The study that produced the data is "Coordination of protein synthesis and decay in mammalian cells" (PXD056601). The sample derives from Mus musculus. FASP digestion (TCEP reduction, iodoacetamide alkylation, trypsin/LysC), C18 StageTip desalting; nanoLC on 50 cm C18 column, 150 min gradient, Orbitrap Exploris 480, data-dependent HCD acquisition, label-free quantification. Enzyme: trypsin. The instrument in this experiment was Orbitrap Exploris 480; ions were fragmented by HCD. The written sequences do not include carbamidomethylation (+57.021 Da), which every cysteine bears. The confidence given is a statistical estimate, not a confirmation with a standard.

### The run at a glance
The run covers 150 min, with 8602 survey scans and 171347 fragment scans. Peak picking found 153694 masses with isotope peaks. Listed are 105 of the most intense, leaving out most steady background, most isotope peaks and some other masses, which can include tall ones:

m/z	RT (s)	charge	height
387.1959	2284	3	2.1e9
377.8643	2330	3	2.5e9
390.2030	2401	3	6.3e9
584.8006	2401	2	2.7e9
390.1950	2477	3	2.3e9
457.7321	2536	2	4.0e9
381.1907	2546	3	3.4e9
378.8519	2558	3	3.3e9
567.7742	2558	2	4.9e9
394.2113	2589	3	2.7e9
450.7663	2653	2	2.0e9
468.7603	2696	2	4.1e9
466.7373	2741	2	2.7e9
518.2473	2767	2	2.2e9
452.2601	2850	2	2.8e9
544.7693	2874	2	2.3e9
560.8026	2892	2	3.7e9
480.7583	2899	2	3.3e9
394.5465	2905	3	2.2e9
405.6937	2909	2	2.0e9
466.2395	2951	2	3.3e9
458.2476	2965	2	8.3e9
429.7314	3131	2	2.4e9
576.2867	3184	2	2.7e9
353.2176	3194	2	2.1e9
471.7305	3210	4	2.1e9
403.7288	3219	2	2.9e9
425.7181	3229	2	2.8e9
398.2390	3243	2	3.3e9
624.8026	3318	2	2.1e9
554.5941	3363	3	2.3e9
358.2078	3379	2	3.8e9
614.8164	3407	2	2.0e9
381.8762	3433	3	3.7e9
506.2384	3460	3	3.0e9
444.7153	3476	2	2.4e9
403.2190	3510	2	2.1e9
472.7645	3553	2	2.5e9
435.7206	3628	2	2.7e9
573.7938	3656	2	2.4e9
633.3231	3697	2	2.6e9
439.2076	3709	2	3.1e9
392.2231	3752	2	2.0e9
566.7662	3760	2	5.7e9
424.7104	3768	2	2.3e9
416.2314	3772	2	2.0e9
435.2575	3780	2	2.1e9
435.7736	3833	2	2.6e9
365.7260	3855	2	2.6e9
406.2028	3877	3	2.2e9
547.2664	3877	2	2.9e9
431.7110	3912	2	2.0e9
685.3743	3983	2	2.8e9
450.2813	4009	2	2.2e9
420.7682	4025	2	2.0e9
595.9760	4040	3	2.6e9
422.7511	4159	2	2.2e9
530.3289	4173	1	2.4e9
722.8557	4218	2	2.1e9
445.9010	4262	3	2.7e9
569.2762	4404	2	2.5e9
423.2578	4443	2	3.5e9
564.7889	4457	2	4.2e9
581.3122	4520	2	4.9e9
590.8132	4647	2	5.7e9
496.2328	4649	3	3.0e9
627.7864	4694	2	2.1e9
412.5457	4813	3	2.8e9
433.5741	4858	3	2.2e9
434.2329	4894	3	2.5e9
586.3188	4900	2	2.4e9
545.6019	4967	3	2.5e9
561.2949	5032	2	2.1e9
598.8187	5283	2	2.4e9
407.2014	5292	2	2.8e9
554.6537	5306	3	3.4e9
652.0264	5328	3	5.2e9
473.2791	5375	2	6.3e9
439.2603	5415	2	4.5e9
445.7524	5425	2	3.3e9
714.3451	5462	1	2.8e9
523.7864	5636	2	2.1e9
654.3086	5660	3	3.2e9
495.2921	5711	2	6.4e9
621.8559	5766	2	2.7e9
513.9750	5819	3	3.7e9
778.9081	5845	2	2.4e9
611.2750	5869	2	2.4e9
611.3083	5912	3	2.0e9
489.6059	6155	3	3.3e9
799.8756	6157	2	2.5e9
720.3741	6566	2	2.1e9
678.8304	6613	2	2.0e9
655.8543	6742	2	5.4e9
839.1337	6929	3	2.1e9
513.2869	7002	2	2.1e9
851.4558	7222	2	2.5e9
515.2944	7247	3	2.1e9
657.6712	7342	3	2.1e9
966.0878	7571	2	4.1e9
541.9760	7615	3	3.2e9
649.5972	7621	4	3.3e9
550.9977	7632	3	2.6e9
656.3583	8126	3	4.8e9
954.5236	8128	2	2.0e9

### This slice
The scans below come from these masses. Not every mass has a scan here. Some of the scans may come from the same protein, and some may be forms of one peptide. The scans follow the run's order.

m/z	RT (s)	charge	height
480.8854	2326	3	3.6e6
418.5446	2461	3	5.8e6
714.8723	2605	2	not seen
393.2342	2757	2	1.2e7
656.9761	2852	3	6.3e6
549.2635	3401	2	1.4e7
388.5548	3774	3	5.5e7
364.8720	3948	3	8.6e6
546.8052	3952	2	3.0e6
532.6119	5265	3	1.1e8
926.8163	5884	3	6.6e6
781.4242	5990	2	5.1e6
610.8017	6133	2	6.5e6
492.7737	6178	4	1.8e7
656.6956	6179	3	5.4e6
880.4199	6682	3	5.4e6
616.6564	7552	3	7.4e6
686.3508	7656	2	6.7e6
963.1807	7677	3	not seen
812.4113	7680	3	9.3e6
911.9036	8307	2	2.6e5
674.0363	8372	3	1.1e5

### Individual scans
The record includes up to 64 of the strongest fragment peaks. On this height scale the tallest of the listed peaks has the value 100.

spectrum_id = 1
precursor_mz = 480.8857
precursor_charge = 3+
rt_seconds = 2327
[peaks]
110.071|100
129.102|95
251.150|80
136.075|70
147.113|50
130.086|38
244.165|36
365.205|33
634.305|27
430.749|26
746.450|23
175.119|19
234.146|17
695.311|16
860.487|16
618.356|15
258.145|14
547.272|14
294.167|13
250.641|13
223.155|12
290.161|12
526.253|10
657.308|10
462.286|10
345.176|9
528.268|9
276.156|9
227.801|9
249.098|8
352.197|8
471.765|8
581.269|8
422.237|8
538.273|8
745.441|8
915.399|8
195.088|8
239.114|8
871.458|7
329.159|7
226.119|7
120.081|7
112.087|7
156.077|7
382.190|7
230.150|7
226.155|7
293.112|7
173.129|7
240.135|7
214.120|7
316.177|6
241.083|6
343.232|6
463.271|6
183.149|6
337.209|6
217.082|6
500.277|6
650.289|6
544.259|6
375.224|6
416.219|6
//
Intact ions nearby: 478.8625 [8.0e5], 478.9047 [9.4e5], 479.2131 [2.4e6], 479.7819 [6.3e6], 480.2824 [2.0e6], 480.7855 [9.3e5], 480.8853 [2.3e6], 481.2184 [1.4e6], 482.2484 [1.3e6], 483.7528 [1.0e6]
Fragment annotation: 147.113 -> y1, 234.146 -> y2, 526.253 -> y4, 294.167 -> b2, 365.205 -> b3, 528.268 -> b4, 657.308 -> b5, 329.159 -> b5^2, 915.399 -> b7, 129.102 -> y1-H2O, 130.086 -> y1-NH3, 345.176 -> y3-H2O, 276.156 -> b2-H2O, 337.209 -> a3, 500.277 -> a4, 110.071 -> immonium H, 112.087 -> immonium R-NH3, 136.075 -> immonium Y
Candidates:
* RHAYEEEYESK (0.99)
Source protein: Histone-lysine N-methyltransferase SETD2 (Setd2, E9Q5F9)

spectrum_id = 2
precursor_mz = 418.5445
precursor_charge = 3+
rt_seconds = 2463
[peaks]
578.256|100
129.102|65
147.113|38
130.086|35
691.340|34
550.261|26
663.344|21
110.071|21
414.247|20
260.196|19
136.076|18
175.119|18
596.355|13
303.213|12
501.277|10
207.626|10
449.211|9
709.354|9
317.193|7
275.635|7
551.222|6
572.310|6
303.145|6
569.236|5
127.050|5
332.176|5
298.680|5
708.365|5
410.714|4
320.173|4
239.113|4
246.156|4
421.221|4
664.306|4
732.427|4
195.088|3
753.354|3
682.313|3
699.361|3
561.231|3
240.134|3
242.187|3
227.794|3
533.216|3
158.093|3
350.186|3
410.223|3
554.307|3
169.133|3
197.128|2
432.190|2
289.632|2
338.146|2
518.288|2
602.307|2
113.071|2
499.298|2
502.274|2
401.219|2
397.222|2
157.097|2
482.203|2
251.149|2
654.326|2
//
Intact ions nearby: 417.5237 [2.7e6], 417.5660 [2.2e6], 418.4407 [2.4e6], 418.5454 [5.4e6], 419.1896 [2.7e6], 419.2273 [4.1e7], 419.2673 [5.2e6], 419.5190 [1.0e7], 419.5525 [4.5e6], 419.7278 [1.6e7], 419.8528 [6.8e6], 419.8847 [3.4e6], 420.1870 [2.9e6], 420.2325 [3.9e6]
Fragment annotation: 175.119 -> y1, 246.156 -> y2, 317.193 -> y3, 414.247 -> y4, 207.626 -> y4^2, 501.277 -> y5, 572.310 -> y6, 338.146 -> b3, 482.203 -> b5, 569.236 -> b6, 682.313 -> b7, 753.354 -> b8, 158.093 -> y1-NH3, 397.222 -> y4-NH3, 554.307 -> y6-H2O, 551.222 -> b6-H2O, 664.306 -> b7-H2O, 240.134 -> int. PAA, 110.071 -> immonium H
Candidates:
* EAHGSSLASPAAR (0.99)
Source protein: Ras GTPase-activating protein 4 (Rasa4, Q6PFQ7)

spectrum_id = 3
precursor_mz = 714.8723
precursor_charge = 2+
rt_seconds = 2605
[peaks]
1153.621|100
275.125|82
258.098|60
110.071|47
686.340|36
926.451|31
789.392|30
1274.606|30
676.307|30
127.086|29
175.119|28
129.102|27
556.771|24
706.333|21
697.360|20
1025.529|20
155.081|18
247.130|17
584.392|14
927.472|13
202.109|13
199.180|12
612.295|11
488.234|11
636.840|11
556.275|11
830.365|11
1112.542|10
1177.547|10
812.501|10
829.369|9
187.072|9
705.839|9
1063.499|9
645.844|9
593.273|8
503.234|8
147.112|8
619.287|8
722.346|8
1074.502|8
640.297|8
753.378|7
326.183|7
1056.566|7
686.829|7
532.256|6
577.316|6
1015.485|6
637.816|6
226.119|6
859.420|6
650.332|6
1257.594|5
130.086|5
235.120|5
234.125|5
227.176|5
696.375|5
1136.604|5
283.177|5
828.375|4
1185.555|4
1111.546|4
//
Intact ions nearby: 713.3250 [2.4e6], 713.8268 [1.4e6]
Fragment annotation: 147.112 -> y1, 584.392 -> y5, 812.501 -> y7, 1056.566 -> y9, 1153.621 -> y10, 577.316 -> y10^2, 645.844 -> y11^2, 275.125 -> b2, 129.102 -> y1-H2O, 130.086 -> y1-NH3, 1136.604 -> y10-NH3, 636.840 -> y11-H2O^2, 247.130 -> a2, 110.071 -> immonium H
Candidates:
* HHPEDVEPALRK via the M+1 peak (0.90)
Source protein: Aldo-keto reductase family 1 member A1 (Akr1a1, Q9JII6)

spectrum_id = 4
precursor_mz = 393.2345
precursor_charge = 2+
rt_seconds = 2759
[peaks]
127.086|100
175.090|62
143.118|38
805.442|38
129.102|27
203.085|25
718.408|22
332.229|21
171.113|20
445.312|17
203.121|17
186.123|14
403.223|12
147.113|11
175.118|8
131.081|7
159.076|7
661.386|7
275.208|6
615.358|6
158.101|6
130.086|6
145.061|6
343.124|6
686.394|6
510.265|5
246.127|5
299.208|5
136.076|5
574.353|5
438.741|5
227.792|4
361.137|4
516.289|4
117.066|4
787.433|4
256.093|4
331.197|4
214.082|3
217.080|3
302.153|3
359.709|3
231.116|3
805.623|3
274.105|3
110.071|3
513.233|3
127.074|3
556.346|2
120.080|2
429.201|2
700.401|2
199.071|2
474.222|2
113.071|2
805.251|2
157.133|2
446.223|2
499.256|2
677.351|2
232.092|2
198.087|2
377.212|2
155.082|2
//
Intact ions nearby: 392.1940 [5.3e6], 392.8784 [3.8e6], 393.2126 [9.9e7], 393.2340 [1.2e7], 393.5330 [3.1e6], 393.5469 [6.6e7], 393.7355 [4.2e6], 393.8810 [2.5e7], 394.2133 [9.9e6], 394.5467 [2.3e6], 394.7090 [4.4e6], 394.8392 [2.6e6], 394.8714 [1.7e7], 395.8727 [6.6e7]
Fragment annotation: 175.118 -> y1, 516.289 -> y4, 615.358 -> y5, 686.394 -> y6, 171.113 -> b2, 143.118 -> a2
Candidates:
* VAVNVQR (0.90)
Source protein: Ras GTPase-activating protein 4 (Rasa4, Q6PFQ7)

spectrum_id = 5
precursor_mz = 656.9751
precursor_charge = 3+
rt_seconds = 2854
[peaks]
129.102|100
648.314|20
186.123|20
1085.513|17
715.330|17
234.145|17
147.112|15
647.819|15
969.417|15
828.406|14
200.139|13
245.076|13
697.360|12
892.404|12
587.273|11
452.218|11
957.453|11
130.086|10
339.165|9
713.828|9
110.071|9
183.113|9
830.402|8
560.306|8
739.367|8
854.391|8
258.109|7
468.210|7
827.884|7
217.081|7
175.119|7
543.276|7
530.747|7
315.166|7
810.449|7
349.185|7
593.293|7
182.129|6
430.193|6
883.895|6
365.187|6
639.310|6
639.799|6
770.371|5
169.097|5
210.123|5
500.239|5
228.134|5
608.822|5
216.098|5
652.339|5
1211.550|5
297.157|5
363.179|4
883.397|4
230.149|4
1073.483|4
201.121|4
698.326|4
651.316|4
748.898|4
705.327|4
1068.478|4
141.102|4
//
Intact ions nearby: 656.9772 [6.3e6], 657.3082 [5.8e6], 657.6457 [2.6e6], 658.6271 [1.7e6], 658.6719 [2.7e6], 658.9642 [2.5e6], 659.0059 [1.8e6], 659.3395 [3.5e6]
Fragment annotation: 147.112 -> y1, 234.145 -> y2, 365.187 -> y3, 452.218 -> y4, 652.339 -> y6, 739.367 -> y7, 854.391 -> y8, 969.417 -> y9, 1211.550 -> y11, 713.828 -> y13^2, 770.371 -> y14^2, 827.884 -> y15^2, 892.404 -> y16^2, 186.123 -> b2, 315.166 -> b3, 430.193 -> b4, 543.276 -> b5, 129.102 -> y1-H2O, 130.086 -> y1-NH3, 883.397 -> y16-H2O^2, 883.895 -> y16-NH3^2, 169.097 -> b2-NH3, 297.157 -> b3-H2O
Candidates:
* GKEDISQNKDDSSLSMSK (0.99)
Source protein: Oxysterol-binding protein-related protein 8 (Osbpl8, B9EJ86)
Probable co-eluting peptide: QVQEIQSHMGR, 2+, precursor 656.82. Ions: 175.119 -> y1, 228.134 -> b2, 363.179 -> y3, 500.239 -> y4, 587.273 -> y5, 715.330 -> y6, 957.453 -> y8, 1085.513 -> y9

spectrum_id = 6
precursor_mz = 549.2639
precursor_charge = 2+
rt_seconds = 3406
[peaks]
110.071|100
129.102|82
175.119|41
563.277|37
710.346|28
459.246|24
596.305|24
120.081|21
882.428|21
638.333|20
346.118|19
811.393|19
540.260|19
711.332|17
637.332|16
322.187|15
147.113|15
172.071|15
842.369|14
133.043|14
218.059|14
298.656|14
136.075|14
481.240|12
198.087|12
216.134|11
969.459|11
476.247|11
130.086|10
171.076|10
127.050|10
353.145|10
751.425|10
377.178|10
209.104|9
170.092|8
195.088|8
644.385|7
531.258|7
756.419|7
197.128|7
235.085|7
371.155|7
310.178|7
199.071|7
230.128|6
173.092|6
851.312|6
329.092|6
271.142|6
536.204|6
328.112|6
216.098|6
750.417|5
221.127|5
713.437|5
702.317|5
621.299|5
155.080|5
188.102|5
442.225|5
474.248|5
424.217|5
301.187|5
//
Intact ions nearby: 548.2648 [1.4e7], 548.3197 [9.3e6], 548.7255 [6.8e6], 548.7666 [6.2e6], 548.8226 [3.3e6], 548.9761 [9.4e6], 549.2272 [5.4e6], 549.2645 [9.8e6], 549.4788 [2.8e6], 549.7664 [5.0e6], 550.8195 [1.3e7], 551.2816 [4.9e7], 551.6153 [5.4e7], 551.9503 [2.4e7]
Fragment annotation: 175.119 -> y1, 377.178 -> y3, 476.247 -> y4, 563.277 -> y5, 710.346 -> y6, 811.393 -> y7, 882.428 -> y8, 969.459 -> y9, 216.098 -> b2, 198.087 -> b2-H2O, 199.071 -> b2-NH3, 371.155 -> b4-NH3, 188.102 -> a2, 540.260 -> parent-H2O^2, 120.081 -> immonium F
Candidates:
* QSATFSVSDR (0.99)
Source protein: Nucleolar complex protein 2 homolog (Noc2l, Q9WV70)

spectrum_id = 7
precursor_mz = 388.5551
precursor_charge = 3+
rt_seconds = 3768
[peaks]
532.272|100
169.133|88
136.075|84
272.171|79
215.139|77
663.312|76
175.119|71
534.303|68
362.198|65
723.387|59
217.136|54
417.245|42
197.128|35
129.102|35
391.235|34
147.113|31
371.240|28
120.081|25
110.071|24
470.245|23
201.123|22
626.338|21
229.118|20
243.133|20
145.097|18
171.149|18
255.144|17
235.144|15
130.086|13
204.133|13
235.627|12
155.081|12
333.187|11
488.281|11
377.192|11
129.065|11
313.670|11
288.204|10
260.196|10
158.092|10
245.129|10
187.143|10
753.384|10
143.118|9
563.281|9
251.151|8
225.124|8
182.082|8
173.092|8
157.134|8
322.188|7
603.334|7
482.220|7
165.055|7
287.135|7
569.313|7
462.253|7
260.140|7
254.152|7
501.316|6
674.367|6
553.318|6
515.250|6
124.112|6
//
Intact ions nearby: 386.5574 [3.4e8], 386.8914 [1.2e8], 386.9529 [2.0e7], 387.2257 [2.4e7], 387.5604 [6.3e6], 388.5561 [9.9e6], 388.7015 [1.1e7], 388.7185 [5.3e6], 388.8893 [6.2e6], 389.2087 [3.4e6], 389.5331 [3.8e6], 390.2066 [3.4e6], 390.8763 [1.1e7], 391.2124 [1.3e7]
Fragment annotation: 175.119 -> y1, 333.187 -> y3, 470.245 -> y4, 235.627 -> y4^2, 569.313 -> y5, 626.338 -> y6, 313.670 -> y6^2, 723.387 -> y7, 362.198 -> y7^2, 243.133 -> b2, 158.092 -> y1-NH3, 225.124 -> b2-H2O, 215.139 -> a2, 110.071 -> immonium H
Candidates:
* LEVVPGVHASR (0.99)
Source protein: Ras GTPase-activating protein 4 (Rasa4, Q6PFQ7)

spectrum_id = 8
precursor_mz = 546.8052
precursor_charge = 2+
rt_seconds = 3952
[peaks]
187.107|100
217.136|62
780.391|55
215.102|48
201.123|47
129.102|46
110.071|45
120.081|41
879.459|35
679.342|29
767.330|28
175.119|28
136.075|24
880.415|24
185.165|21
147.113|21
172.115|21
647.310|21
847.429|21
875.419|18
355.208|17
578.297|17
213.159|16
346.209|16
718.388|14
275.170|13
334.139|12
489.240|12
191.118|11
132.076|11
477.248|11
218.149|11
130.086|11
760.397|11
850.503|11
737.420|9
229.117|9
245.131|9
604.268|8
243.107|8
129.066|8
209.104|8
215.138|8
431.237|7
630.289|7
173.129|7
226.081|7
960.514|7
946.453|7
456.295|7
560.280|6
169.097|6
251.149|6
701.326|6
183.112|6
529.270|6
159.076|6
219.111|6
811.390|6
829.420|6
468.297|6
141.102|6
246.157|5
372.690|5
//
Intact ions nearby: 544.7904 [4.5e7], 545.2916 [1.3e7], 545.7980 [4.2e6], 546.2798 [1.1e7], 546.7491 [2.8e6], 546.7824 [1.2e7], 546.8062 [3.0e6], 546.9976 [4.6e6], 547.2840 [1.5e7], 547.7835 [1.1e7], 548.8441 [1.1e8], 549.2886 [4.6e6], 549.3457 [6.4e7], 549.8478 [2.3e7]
Fragment annotation: 147.113 -> y1, 737.420 -> y6, 850.503 -> y7, 243.107 -> b2, 129.102 -> y1-H2O, 130.086 -> y1-NH3, 246.157 -> y4-H2O^2, 226.081 -> b2-NH3, 120.081 -> immonium F
Candidates:
* NQIDLSFKK (0.90)
Source protein: Glomulin (Glmn, Q8BZM1)
Probable co-eluting peptide: MLESYLHAK, 2+, precursor 546.28. Ions: 218.149 -> y2, 245.131 -> b2, 355.208 -> y3, 468.297 -> y4, 718.388 -> y6, 847.429 -> y7, 960.514 -> y8

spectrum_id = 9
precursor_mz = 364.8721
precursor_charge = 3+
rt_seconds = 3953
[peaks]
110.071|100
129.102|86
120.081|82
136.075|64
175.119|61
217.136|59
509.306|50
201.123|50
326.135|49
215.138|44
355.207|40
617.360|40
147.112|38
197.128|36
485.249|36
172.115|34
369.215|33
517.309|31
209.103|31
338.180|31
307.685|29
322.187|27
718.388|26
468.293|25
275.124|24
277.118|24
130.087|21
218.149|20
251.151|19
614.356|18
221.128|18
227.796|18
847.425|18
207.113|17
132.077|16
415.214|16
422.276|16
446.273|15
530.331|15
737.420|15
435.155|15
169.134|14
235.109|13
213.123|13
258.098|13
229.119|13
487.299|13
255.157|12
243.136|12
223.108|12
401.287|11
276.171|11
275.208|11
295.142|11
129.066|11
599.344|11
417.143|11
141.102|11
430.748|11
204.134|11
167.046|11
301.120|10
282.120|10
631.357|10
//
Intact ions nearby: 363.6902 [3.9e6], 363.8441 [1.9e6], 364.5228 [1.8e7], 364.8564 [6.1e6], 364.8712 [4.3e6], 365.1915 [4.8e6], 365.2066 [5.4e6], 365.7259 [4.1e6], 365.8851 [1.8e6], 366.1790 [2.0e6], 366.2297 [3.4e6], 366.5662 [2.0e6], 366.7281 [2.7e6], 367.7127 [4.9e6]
Fragment annotation: 147.112 -> y1, 275.208 -> y2, 422.276 -> y3, 509.306 -> y4, 255.157 -> y4^2, 737.420 -> y6, 369.215 -> y6^2, 129.102 -> y1-H2O, 130.087 -> y1-NH3, 338.180 -> b3-H2O, 120.081 -> immonium F
Candidates:
* NQIDLSFKK (0.99)
Source protein: Glomulin (Glmn, Q8BZM1)

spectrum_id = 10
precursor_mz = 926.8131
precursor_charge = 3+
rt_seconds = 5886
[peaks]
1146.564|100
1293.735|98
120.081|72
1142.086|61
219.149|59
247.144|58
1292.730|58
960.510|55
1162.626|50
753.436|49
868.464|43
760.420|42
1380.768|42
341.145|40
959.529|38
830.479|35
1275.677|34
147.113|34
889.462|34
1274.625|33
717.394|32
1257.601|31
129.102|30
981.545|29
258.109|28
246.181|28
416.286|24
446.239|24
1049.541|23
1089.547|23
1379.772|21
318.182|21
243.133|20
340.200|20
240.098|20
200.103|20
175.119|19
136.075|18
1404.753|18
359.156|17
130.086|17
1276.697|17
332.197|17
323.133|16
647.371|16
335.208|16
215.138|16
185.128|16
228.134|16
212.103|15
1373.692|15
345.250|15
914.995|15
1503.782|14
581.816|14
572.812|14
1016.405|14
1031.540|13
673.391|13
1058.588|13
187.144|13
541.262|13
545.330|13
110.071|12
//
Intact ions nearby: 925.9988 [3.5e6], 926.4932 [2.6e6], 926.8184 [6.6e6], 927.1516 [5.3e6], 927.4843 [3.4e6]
Fragment annotation: 147.113 -> y1, 246.181 -> y2, 345.250 -> y3, 416.286 -> y4, 545.330 -> y5, 673.391 -> y6, 760.420 -> y7, 889.462 -> y8, 1089.547 -> y10, 1146.564 -> y11, 1274.625 -> y12, 1373.692 -> y13, 247.144 -> b2, 318.182 -> b3, 446.239 -> b4, 1049.541 -> b9, 1162.626 -> b10, 581.816 -> b10^2, 1404.753 -> b12, 129.102 -> y1-H2O, 130.086 -> y1-NH3, 1257.601 -> y12-NH3, 1031.540 -> b9-H2O, 572.812 -> b10-H2O^2, 219.149 -> a2, 187.144 -> int. TL-CO, 200.103 -> int. AQ, 212.103 -> int. PN, 215.138 -> int. TL, 228.134 -> int. VQ, 240.098 -> int. QE-H2O, 243.133 -> int. IE, 258.109 -> int. QE, 340.200 -> int. PNK, 717.394 -> int. PNKYTL, 120.081 -> immonium F, 136.075 -> immonium Y
Candidates:
* FVAQPNKYTLIEVQGEAESQEAVVK via the M+1 peak (0.90)

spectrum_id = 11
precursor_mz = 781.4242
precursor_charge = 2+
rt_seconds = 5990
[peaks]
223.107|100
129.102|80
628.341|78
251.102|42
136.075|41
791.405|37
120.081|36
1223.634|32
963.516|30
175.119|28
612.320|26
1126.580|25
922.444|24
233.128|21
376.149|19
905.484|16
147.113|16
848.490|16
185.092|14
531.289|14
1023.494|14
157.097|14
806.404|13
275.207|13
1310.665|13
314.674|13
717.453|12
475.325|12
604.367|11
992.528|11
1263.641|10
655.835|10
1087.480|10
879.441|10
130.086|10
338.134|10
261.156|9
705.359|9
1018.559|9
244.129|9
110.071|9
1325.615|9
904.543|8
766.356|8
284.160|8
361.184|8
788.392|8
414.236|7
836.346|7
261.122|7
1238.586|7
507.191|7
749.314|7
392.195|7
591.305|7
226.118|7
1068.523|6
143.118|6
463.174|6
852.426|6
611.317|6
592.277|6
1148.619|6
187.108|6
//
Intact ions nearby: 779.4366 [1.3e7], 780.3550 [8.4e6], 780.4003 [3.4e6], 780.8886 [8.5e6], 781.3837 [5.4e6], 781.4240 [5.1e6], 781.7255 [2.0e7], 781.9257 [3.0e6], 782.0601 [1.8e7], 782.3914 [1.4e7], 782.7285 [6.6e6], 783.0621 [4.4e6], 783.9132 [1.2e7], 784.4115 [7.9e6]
Fragment annotation: 147.113 -> y1, 261.156 -> y2, 392.195 -> y3, 766.356 -> y6, 879.441 -> y7, 992.528 -> y8, 1148.619 -> y10, 1263.641 -> y11, 414.236 -> b4, 129.102 -> y1-H2O, 130.086 -> y1-NH3, 244.129 -> y2-NH3, 143.118 -> a2
Candidates:
* GLKDGVILCTLMNK (0.90)
Source protein: Calponin-2 (Cnn2, Q08093)
Probable co-eluting peptide: SYSPYDMLESIKK, 2+, precursor 780.88. Ions: 251.102 -> b2, 275.207 -> y2, 338.134 -> b3, 475.325 -> y4, 604.367 -> y5, 717.453 -> y6, 848.490 -> y7, 963.516 -> y8, 1126.580 -> y9, 1223.634 -> y10, 1310.665 -> y11

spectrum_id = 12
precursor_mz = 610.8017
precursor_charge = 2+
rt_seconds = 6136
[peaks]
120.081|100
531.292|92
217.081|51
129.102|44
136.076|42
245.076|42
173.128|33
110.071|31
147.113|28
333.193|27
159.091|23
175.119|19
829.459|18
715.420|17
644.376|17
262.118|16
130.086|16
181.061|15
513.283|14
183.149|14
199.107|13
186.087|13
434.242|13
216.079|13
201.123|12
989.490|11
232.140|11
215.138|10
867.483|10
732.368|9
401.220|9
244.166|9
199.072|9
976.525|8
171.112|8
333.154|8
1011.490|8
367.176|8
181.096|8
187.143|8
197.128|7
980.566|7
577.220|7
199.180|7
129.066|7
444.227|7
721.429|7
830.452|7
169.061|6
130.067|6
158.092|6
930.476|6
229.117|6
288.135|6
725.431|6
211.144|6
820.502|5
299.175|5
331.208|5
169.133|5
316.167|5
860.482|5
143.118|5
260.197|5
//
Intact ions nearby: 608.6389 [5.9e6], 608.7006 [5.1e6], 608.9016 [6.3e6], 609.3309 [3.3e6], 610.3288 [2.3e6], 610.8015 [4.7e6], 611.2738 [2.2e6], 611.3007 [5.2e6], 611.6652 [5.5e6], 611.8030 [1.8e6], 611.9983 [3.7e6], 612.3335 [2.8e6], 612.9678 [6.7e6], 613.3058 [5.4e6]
Fragment annotation: 147.113 -> y1, 333.193 -> y2, 434.242 -> y3, 531.292 -> y4, 644.376 -> y5, 715.420 -> y6, 829.459 -> y7, 976.525 -> y8, 245.076 -> b2, 577.220 -> b5, 129.102 -> y1-H2O, 130.086 -> y1-NH3, 316.167 -> y2-NH3, 513.283 -> y4-H2O, 217.081 -> a2, 158.092 -> int. NA-CO, 171.112 -> int. PT-CO, 181.096 -> int. PT-H2O, 183.149 -> int. LP-CO, 186.087 -> int. NA, 199.107 -> int. PT, 211.144 -> int. LP, 262.118 -> int. FN, 288.135 -> int. TW, 333.154 -> int. FNA, 120.081 -> immonium F, 159.091 -> immonium W
Candidates:
* DEFNALPTWK (0.99)
Source protein: Supervillin (Svil, Q8K4L3)

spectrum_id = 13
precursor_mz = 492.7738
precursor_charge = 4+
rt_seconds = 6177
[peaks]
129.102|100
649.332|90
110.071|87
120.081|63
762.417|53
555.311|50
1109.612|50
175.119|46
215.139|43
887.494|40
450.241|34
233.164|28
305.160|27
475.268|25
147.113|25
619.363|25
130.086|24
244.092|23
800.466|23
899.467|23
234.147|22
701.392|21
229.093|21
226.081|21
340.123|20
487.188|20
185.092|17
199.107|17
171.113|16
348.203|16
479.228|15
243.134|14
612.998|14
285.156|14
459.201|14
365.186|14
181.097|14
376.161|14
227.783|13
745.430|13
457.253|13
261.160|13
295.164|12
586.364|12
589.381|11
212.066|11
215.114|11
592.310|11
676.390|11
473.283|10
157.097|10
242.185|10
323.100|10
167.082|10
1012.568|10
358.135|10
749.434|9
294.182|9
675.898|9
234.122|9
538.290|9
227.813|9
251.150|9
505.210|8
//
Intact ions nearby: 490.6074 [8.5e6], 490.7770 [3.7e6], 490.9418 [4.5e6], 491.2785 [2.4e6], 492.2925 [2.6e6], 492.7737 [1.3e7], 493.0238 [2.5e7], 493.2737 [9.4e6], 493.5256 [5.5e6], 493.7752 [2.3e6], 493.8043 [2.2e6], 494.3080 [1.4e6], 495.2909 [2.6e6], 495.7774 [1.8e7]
Fragment annotation: 147.113 -> y1, 234.147 -> y2, 365.186 -> y3, 479.228 -> y4, 592.310 -> y5, 649.332 -> y6, 762.417 -> y7, 899.467 -> y8, 450.241 -> y8^2, 1012.568 -> y9, 1109.612 -> y10, 555.311 -> y10^2, 619.363 -> y11^2, 675.898 -> y12^2, 749.434 -> y13^2, 243.134 -> b2, 745.430 -> b13^2, 129.102 -> y1-H2O, 130.086 -> y1-NH3, 215.139 -> a2, 171.113 -> int. IG, 226.081 -> int. EN-H2O, 229.093 -> int. NN, 233.164 -> int. FL-CO, 242.185 -> int. LK, 244.092 -> int. EN, 251.150 -> int. LH, 261.160 -> int. FL, 285.156 -> int. GLN, 340.123 -> int. ENN-H2O, 348.203 -> int. PLH, 358.135 -> int. ENN, 376.161 -> int. NNF, 110.071 -> immonium H, 120.081 -> immonium F
Candidates:
* IENNFLKPLHIGLNMSK (0.99)
Source protein: Glomulin (Glmn, Q8BZM1)

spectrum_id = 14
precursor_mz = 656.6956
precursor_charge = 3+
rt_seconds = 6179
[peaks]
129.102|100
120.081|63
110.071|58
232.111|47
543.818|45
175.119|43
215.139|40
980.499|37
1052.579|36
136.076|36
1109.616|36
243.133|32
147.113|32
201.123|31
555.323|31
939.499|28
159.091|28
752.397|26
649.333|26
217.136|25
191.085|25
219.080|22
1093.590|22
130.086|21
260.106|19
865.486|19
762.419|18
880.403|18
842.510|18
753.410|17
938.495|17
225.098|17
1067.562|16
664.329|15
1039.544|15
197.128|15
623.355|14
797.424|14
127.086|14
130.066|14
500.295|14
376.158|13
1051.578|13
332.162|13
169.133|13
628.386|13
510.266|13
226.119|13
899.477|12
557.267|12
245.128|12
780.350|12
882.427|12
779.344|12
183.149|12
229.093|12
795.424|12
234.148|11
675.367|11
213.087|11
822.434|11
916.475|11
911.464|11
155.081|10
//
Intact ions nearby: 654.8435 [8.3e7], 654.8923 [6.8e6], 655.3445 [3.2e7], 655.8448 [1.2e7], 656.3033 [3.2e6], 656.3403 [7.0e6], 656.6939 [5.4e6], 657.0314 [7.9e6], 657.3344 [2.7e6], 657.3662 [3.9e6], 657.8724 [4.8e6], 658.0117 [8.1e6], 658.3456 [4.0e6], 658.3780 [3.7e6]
The same neutral mass as scan 13, at another charge and at about the same time. Shared peaks include that scan's b2, y1, y2, y6, y7, y8 and y10.
Fragment annotation: 147.113 -> y1, 234.148 -> y2, 649.333 -> y6, 762.419 -> y7, 899.477 -> y8, 1109.616 -> y10, 243.133 -> b2, 129.102 -> y1-H2O, 130.086 -> y1-NH3, 939.499 -> b8-NH3, 1052.579 -> b9-NH3, 215.139 -> a2, 110.071 -> immonium H, 120.081 -> immonium F
Candidates:
* IENNFLKPLHIGLNMSK (0.90)
Source protein: Glomulin (Glmn, Q8BZM1)

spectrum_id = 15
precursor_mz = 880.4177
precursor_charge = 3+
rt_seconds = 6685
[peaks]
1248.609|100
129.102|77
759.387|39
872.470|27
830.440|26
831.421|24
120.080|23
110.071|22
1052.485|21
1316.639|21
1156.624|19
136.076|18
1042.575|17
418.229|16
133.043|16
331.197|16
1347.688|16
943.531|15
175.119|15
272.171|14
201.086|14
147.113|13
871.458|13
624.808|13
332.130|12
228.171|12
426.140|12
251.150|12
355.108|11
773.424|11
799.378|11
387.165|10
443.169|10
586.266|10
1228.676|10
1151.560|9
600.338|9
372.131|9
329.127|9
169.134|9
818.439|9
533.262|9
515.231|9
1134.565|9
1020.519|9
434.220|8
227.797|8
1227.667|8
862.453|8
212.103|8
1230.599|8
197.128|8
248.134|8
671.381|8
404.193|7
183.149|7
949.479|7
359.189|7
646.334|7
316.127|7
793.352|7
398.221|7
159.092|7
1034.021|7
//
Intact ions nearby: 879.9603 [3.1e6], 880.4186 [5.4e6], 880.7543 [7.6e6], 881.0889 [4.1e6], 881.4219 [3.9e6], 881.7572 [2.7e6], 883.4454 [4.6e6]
Fragment annotation: 147.113 -> y1, 331.197 -> y3, 418.229 -> y4, 533.262 -> y5, 646.334 -> y6, 1052.485 -> y10, 1151.560 -> y11, 1248.609 -> y12, 624.808 -> y12^2, 1347.688 -> y13, 1134.565 -> y22^2, 212.103 -> b2, 372.131 -> b3, 443.169 -> b4, 129.102 -> y1-H2O, 1230.599 -> y12-H2O, 355.108 -> b3-NH3, 426.140 -> b4-NH3, 329.127 -> int. PCA, 120.080 -> immonium F, 133.043 -> immonium C(cam)
Candidates:
* NPCAMFASGEVKVPVGDSFLDSPSK (0.99)
Source protein: Supervillin (Svil, Q8K4L3)
Probable co-eluting peptide: AEMICNGILPIDQMR, 2+, precursor 880.93. Ions: 175.119 -> y1, 201.086 -> b2, 332.130 -> b3, 434.220 -> y3, 872.470 -> y7, 1042.575 -> y9, 1316.639 -> y11

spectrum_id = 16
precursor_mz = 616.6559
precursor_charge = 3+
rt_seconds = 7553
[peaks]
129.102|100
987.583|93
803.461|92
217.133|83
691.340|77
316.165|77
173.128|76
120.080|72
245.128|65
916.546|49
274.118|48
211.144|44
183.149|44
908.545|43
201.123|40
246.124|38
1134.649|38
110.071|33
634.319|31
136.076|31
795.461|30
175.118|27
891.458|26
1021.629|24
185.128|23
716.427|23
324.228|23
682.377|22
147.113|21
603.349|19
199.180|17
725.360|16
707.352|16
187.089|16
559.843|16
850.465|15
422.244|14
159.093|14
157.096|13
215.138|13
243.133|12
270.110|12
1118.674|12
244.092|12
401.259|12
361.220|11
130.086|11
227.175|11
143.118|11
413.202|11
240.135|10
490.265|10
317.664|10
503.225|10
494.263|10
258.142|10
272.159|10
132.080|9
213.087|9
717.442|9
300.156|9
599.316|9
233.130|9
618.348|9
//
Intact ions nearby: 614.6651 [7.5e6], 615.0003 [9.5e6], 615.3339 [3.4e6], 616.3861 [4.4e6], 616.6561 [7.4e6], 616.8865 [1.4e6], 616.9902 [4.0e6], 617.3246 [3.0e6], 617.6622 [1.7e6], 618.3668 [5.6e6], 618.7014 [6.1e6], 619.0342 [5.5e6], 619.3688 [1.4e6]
Fragment annotation: 147.113 -> y1, 422.244 -> y3, 634.319 -> y5, 317.664 -> y5^2, 691.340 -> y6, 891.458 -> y8, 274.118 -> b2, 129.102 -> y1-H2O, 130.086 -> y1-NH3, 258.142 -> y2-NH3, 494.263 -> y9-NH3^2, 246.124 -> a2, 270.110 -> int. GPD, 272.159 -> int. GLT, 300.156 -> int. IEG, 120.080 -> immonium F, 159.093 -> immonium W
Candidates:
* SWIEGLTGLSIGPDFQK (0.90)
Source protein: Calponin-2 (Cnn2, Q08093)
Probable co-eluting peptide: IPLLLTSLSFK, 2+, precursor 616.39. Ions: 211.144 -> b2, 324.228 -> b3, 682.377 -> y6, 795.461 -> y7, 908.545 -> y8, 1021.629 -> y9

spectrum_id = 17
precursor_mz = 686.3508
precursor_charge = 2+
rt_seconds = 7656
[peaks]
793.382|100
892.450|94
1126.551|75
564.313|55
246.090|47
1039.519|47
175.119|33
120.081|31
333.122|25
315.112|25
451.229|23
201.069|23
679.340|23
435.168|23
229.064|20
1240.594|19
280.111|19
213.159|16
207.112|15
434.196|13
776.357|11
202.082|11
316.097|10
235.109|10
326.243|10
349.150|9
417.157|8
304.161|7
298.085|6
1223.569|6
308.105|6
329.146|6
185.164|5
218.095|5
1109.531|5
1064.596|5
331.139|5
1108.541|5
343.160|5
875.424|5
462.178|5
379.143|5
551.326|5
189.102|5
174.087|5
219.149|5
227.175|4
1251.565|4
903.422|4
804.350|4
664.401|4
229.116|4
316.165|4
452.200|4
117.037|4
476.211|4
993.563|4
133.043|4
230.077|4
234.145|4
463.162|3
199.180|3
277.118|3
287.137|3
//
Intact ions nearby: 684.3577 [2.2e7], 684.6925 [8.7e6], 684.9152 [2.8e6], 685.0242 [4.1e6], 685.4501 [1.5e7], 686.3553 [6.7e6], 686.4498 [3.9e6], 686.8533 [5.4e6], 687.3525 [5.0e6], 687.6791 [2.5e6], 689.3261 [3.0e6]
Fragment annotation: 234.145 -> y2, 664.401 -> y6, 993.563 -> y9, 1064.596 -> y10, 308.105 -> b2, 379.143 -> b3, 133.043 -> a1, 280.111 -> a2, 120.081 -> immonium F
Candidates:
* CFASEIIGFLSK (0.90)
Source protein: Glomulin (Glmn, Q8BZM1)

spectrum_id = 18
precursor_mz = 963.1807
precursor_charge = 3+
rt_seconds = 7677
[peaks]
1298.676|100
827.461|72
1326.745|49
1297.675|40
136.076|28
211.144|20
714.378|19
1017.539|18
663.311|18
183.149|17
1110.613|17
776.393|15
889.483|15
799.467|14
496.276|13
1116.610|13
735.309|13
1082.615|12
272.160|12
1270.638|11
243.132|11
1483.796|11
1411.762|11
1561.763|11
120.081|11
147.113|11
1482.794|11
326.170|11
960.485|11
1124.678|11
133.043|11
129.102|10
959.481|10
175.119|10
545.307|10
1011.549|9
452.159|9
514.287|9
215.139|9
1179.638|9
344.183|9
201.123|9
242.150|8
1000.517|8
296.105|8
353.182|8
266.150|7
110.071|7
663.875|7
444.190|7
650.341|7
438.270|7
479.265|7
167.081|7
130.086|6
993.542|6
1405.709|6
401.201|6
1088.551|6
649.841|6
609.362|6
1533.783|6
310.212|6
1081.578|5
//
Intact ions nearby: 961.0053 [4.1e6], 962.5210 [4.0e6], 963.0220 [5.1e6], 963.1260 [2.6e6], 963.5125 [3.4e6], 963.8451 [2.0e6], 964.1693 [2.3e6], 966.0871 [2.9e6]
Fragment annotation: 147.113 -> y1, 663.311 -> y5, 776.393 -> y6, 889.483 -> y7, 1017.539 -> y8, 1116.610 -> y9, 1326.745 -> y11, 663.875 -> y11^2, 714.378 -> b6, 827.461 -> b7, 1011.549 -> b9, 1110.613 -> b10, 1270.638 -> b11, 1561.763 -> b13, 129.102 -> y1-H2O, 130.086 -> y1-NH3, 1000.517 -> y8-NH3, 993.542 -> b9-H2O, 799.467 -> a7, 1082.615 -> a10, 310.212 -> int. VLP, 438.270 -> int. QPLV, 444.190 -> int. PSVC, 452.159 -> int. CYQ, 735.309 -> int. PSVCYQ, 133.043 -> immonium C(cam), 136.076 -> immonium Y
Candidates:
* LRDETVLPSVCYQPLVQLLCQEVK (0.90)
Source protein: Ras GTPase-activating protein 4 (Rasa4, Q6PFQ7)
Probable co-eluting peptide: LETVALPLQGLEDLAADR, 2+, precursor 962.52. Ions: 175.119 -> y1, 243.132 -> b2, 344.183 -> b3, 514.287 -> b5, 545.307 -> y5, 959.481 -> y9, 1297.675 -> y12

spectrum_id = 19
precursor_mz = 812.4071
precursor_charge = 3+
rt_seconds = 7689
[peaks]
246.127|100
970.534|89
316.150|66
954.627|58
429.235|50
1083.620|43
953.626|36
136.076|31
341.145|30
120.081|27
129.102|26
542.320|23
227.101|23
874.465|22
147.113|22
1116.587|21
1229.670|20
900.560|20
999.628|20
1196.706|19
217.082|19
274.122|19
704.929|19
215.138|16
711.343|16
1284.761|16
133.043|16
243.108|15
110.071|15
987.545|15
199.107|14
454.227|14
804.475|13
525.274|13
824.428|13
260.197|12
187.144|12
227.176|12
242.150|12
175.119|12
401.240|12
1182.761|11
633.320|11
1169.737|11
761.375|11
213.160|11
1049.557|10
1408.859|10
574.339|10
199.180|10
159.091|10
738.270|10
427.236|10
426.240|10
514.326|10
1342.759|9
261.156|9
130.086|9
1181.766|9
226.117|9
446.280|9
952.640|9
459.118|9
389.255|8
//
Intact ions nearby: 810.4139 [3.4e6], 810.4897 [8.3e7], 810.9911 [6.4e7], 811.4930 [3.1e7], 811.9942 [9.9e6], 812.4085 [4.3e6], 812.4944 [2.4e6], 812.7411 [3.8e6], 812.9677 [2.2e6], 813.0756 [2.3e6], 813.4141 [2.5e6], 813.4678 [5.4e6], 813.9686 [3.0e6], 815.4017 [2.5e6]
Fragment annotation: 147.113 -> y1, 261.156 -> y2, 389.255 -> y3, 633.320 -> y5, 761.375 -> y6, 874.465 -> y7, 987.545 -> y8, 1116.587 -> y9, 1229.670 -> y10, 1342.759 -> y11, 274.122 -> b2, 738.270 -> b6, 129.102 -> y1-H2O, 130.086 -> y1-NH3, 133.043 -> a1, 246.127 -> a2, 136.076 -> immonium Y
Candidates:
* CIEDGYINQLLEIIQDEKNK (0.99)
Source protein: Glomulin (Glmn, Q8BZM1)

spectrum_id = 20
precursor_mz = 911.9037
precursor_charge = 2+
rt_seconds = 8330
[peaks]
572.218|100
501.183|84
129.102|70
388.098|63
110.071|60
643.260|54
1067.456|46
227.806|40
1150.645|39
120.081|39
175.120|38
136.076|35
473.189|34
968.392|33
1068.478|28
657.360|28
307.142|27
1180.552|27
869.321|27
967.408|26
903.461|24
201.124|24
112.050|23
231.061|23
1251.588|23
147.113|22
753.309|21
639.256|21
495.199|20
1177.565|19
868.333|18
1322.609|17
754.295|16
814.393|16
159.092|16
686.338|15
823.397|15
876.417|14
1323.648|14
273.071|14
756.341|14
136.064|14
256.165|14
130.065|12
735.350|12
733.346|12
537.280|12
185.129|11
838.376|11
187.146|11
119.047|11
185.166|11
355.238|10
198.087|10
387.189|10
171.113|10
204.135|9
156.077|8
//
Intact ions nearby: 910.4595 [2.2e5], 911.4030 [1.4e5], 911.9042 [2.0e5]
Fragment annotation: none
Candidates: no reliable match

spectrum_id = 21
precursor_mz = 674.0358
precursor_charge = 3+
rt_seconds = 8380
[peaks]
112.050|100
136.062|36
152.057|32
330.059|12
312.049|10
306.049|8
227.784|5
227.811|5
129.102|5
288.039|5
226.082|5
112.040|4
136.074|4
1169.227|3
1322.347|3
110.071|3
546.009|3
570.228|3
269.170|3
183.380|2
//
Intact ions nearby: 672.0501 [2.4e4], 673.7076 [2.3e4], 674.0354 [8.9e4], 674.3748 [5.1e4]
Fragment annotation: none
Candidates: unknown

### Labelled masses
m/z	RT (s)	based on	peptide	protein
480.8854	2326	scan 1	RHAYEEEYESK	Setd2
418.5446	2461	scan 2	EAHGSSLASPAAR	Rasa4
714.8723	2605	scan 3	HHPEDVEPALRK via the M+1 peak	Akr1a1
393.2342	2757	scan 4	VAVNVQR	Rasa4
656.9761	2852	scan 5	GKEDISQNKDDSSLSMSK	Osbpl8
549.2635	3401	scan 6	QSATFSVSDR	Noc2l
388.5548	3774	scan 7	LEVVPGVHASR	Rasa4
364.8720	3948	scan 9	NQIDLSFKK	Glmn
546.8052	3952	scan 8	NQIDLSFKK	Glmn
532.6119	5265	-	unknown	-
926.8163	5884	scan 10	FVAQPNKYTLIEVQGEAESQEAVVK via the M+1 peak	-
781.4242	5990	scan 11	GLKDGVILCTLMNK	Cnn2
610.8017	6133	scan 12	DEFNALPTWK	Svil
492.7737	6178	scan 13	IENNFLKPLHIGLNMSK	Glmn
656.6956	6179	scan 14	IENNFLKPLHIGLNMSK	Glmn
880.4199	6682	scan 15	NPCAMFASGEVKVPVGDSFLDSPSK	Svil
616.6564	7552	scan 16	SWIEGLTGLSIGPDFQK	Cnn2
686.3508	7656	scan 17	CFASEIIGFLSK	Glmn
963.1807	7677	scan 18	LRDETVLPSVCYQPLVQLLCQEVK	Rasa4
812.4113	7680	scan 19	CIEDGYINQLLEIIQDEKNK	Glmn
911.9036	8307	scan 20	unknown	-
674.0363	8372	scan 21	unknown	-

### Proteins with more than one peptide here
- Scans 2, 4, 7 and 18: 4 peptides of Ras GTPase-activating protein 4 (Rasa4, Q6PFQ7). These scans cover residues 124-134, 215-221, 257-280 and 780-792 of its 802 residues.
- Scans 8, 9, 13, 14, 17 and 19: 4 peptides of Glomulin (Glmn, Q8BZM1). These scans cover residues 36-55, 238-249, 425-433 and 499-515 of its 596 residues.
- Scans 11 and 16: 2 peptides of Calponin-2 (Cnn2, Q08093). These scans cover residues 36-66 of its 305 residues.
- Scans 12 and 15: 2 peptides of Supervillin (Svil, Q8K4L3). These scans cover residues 1056-1080 and 2150-2159 of its 2170 residues.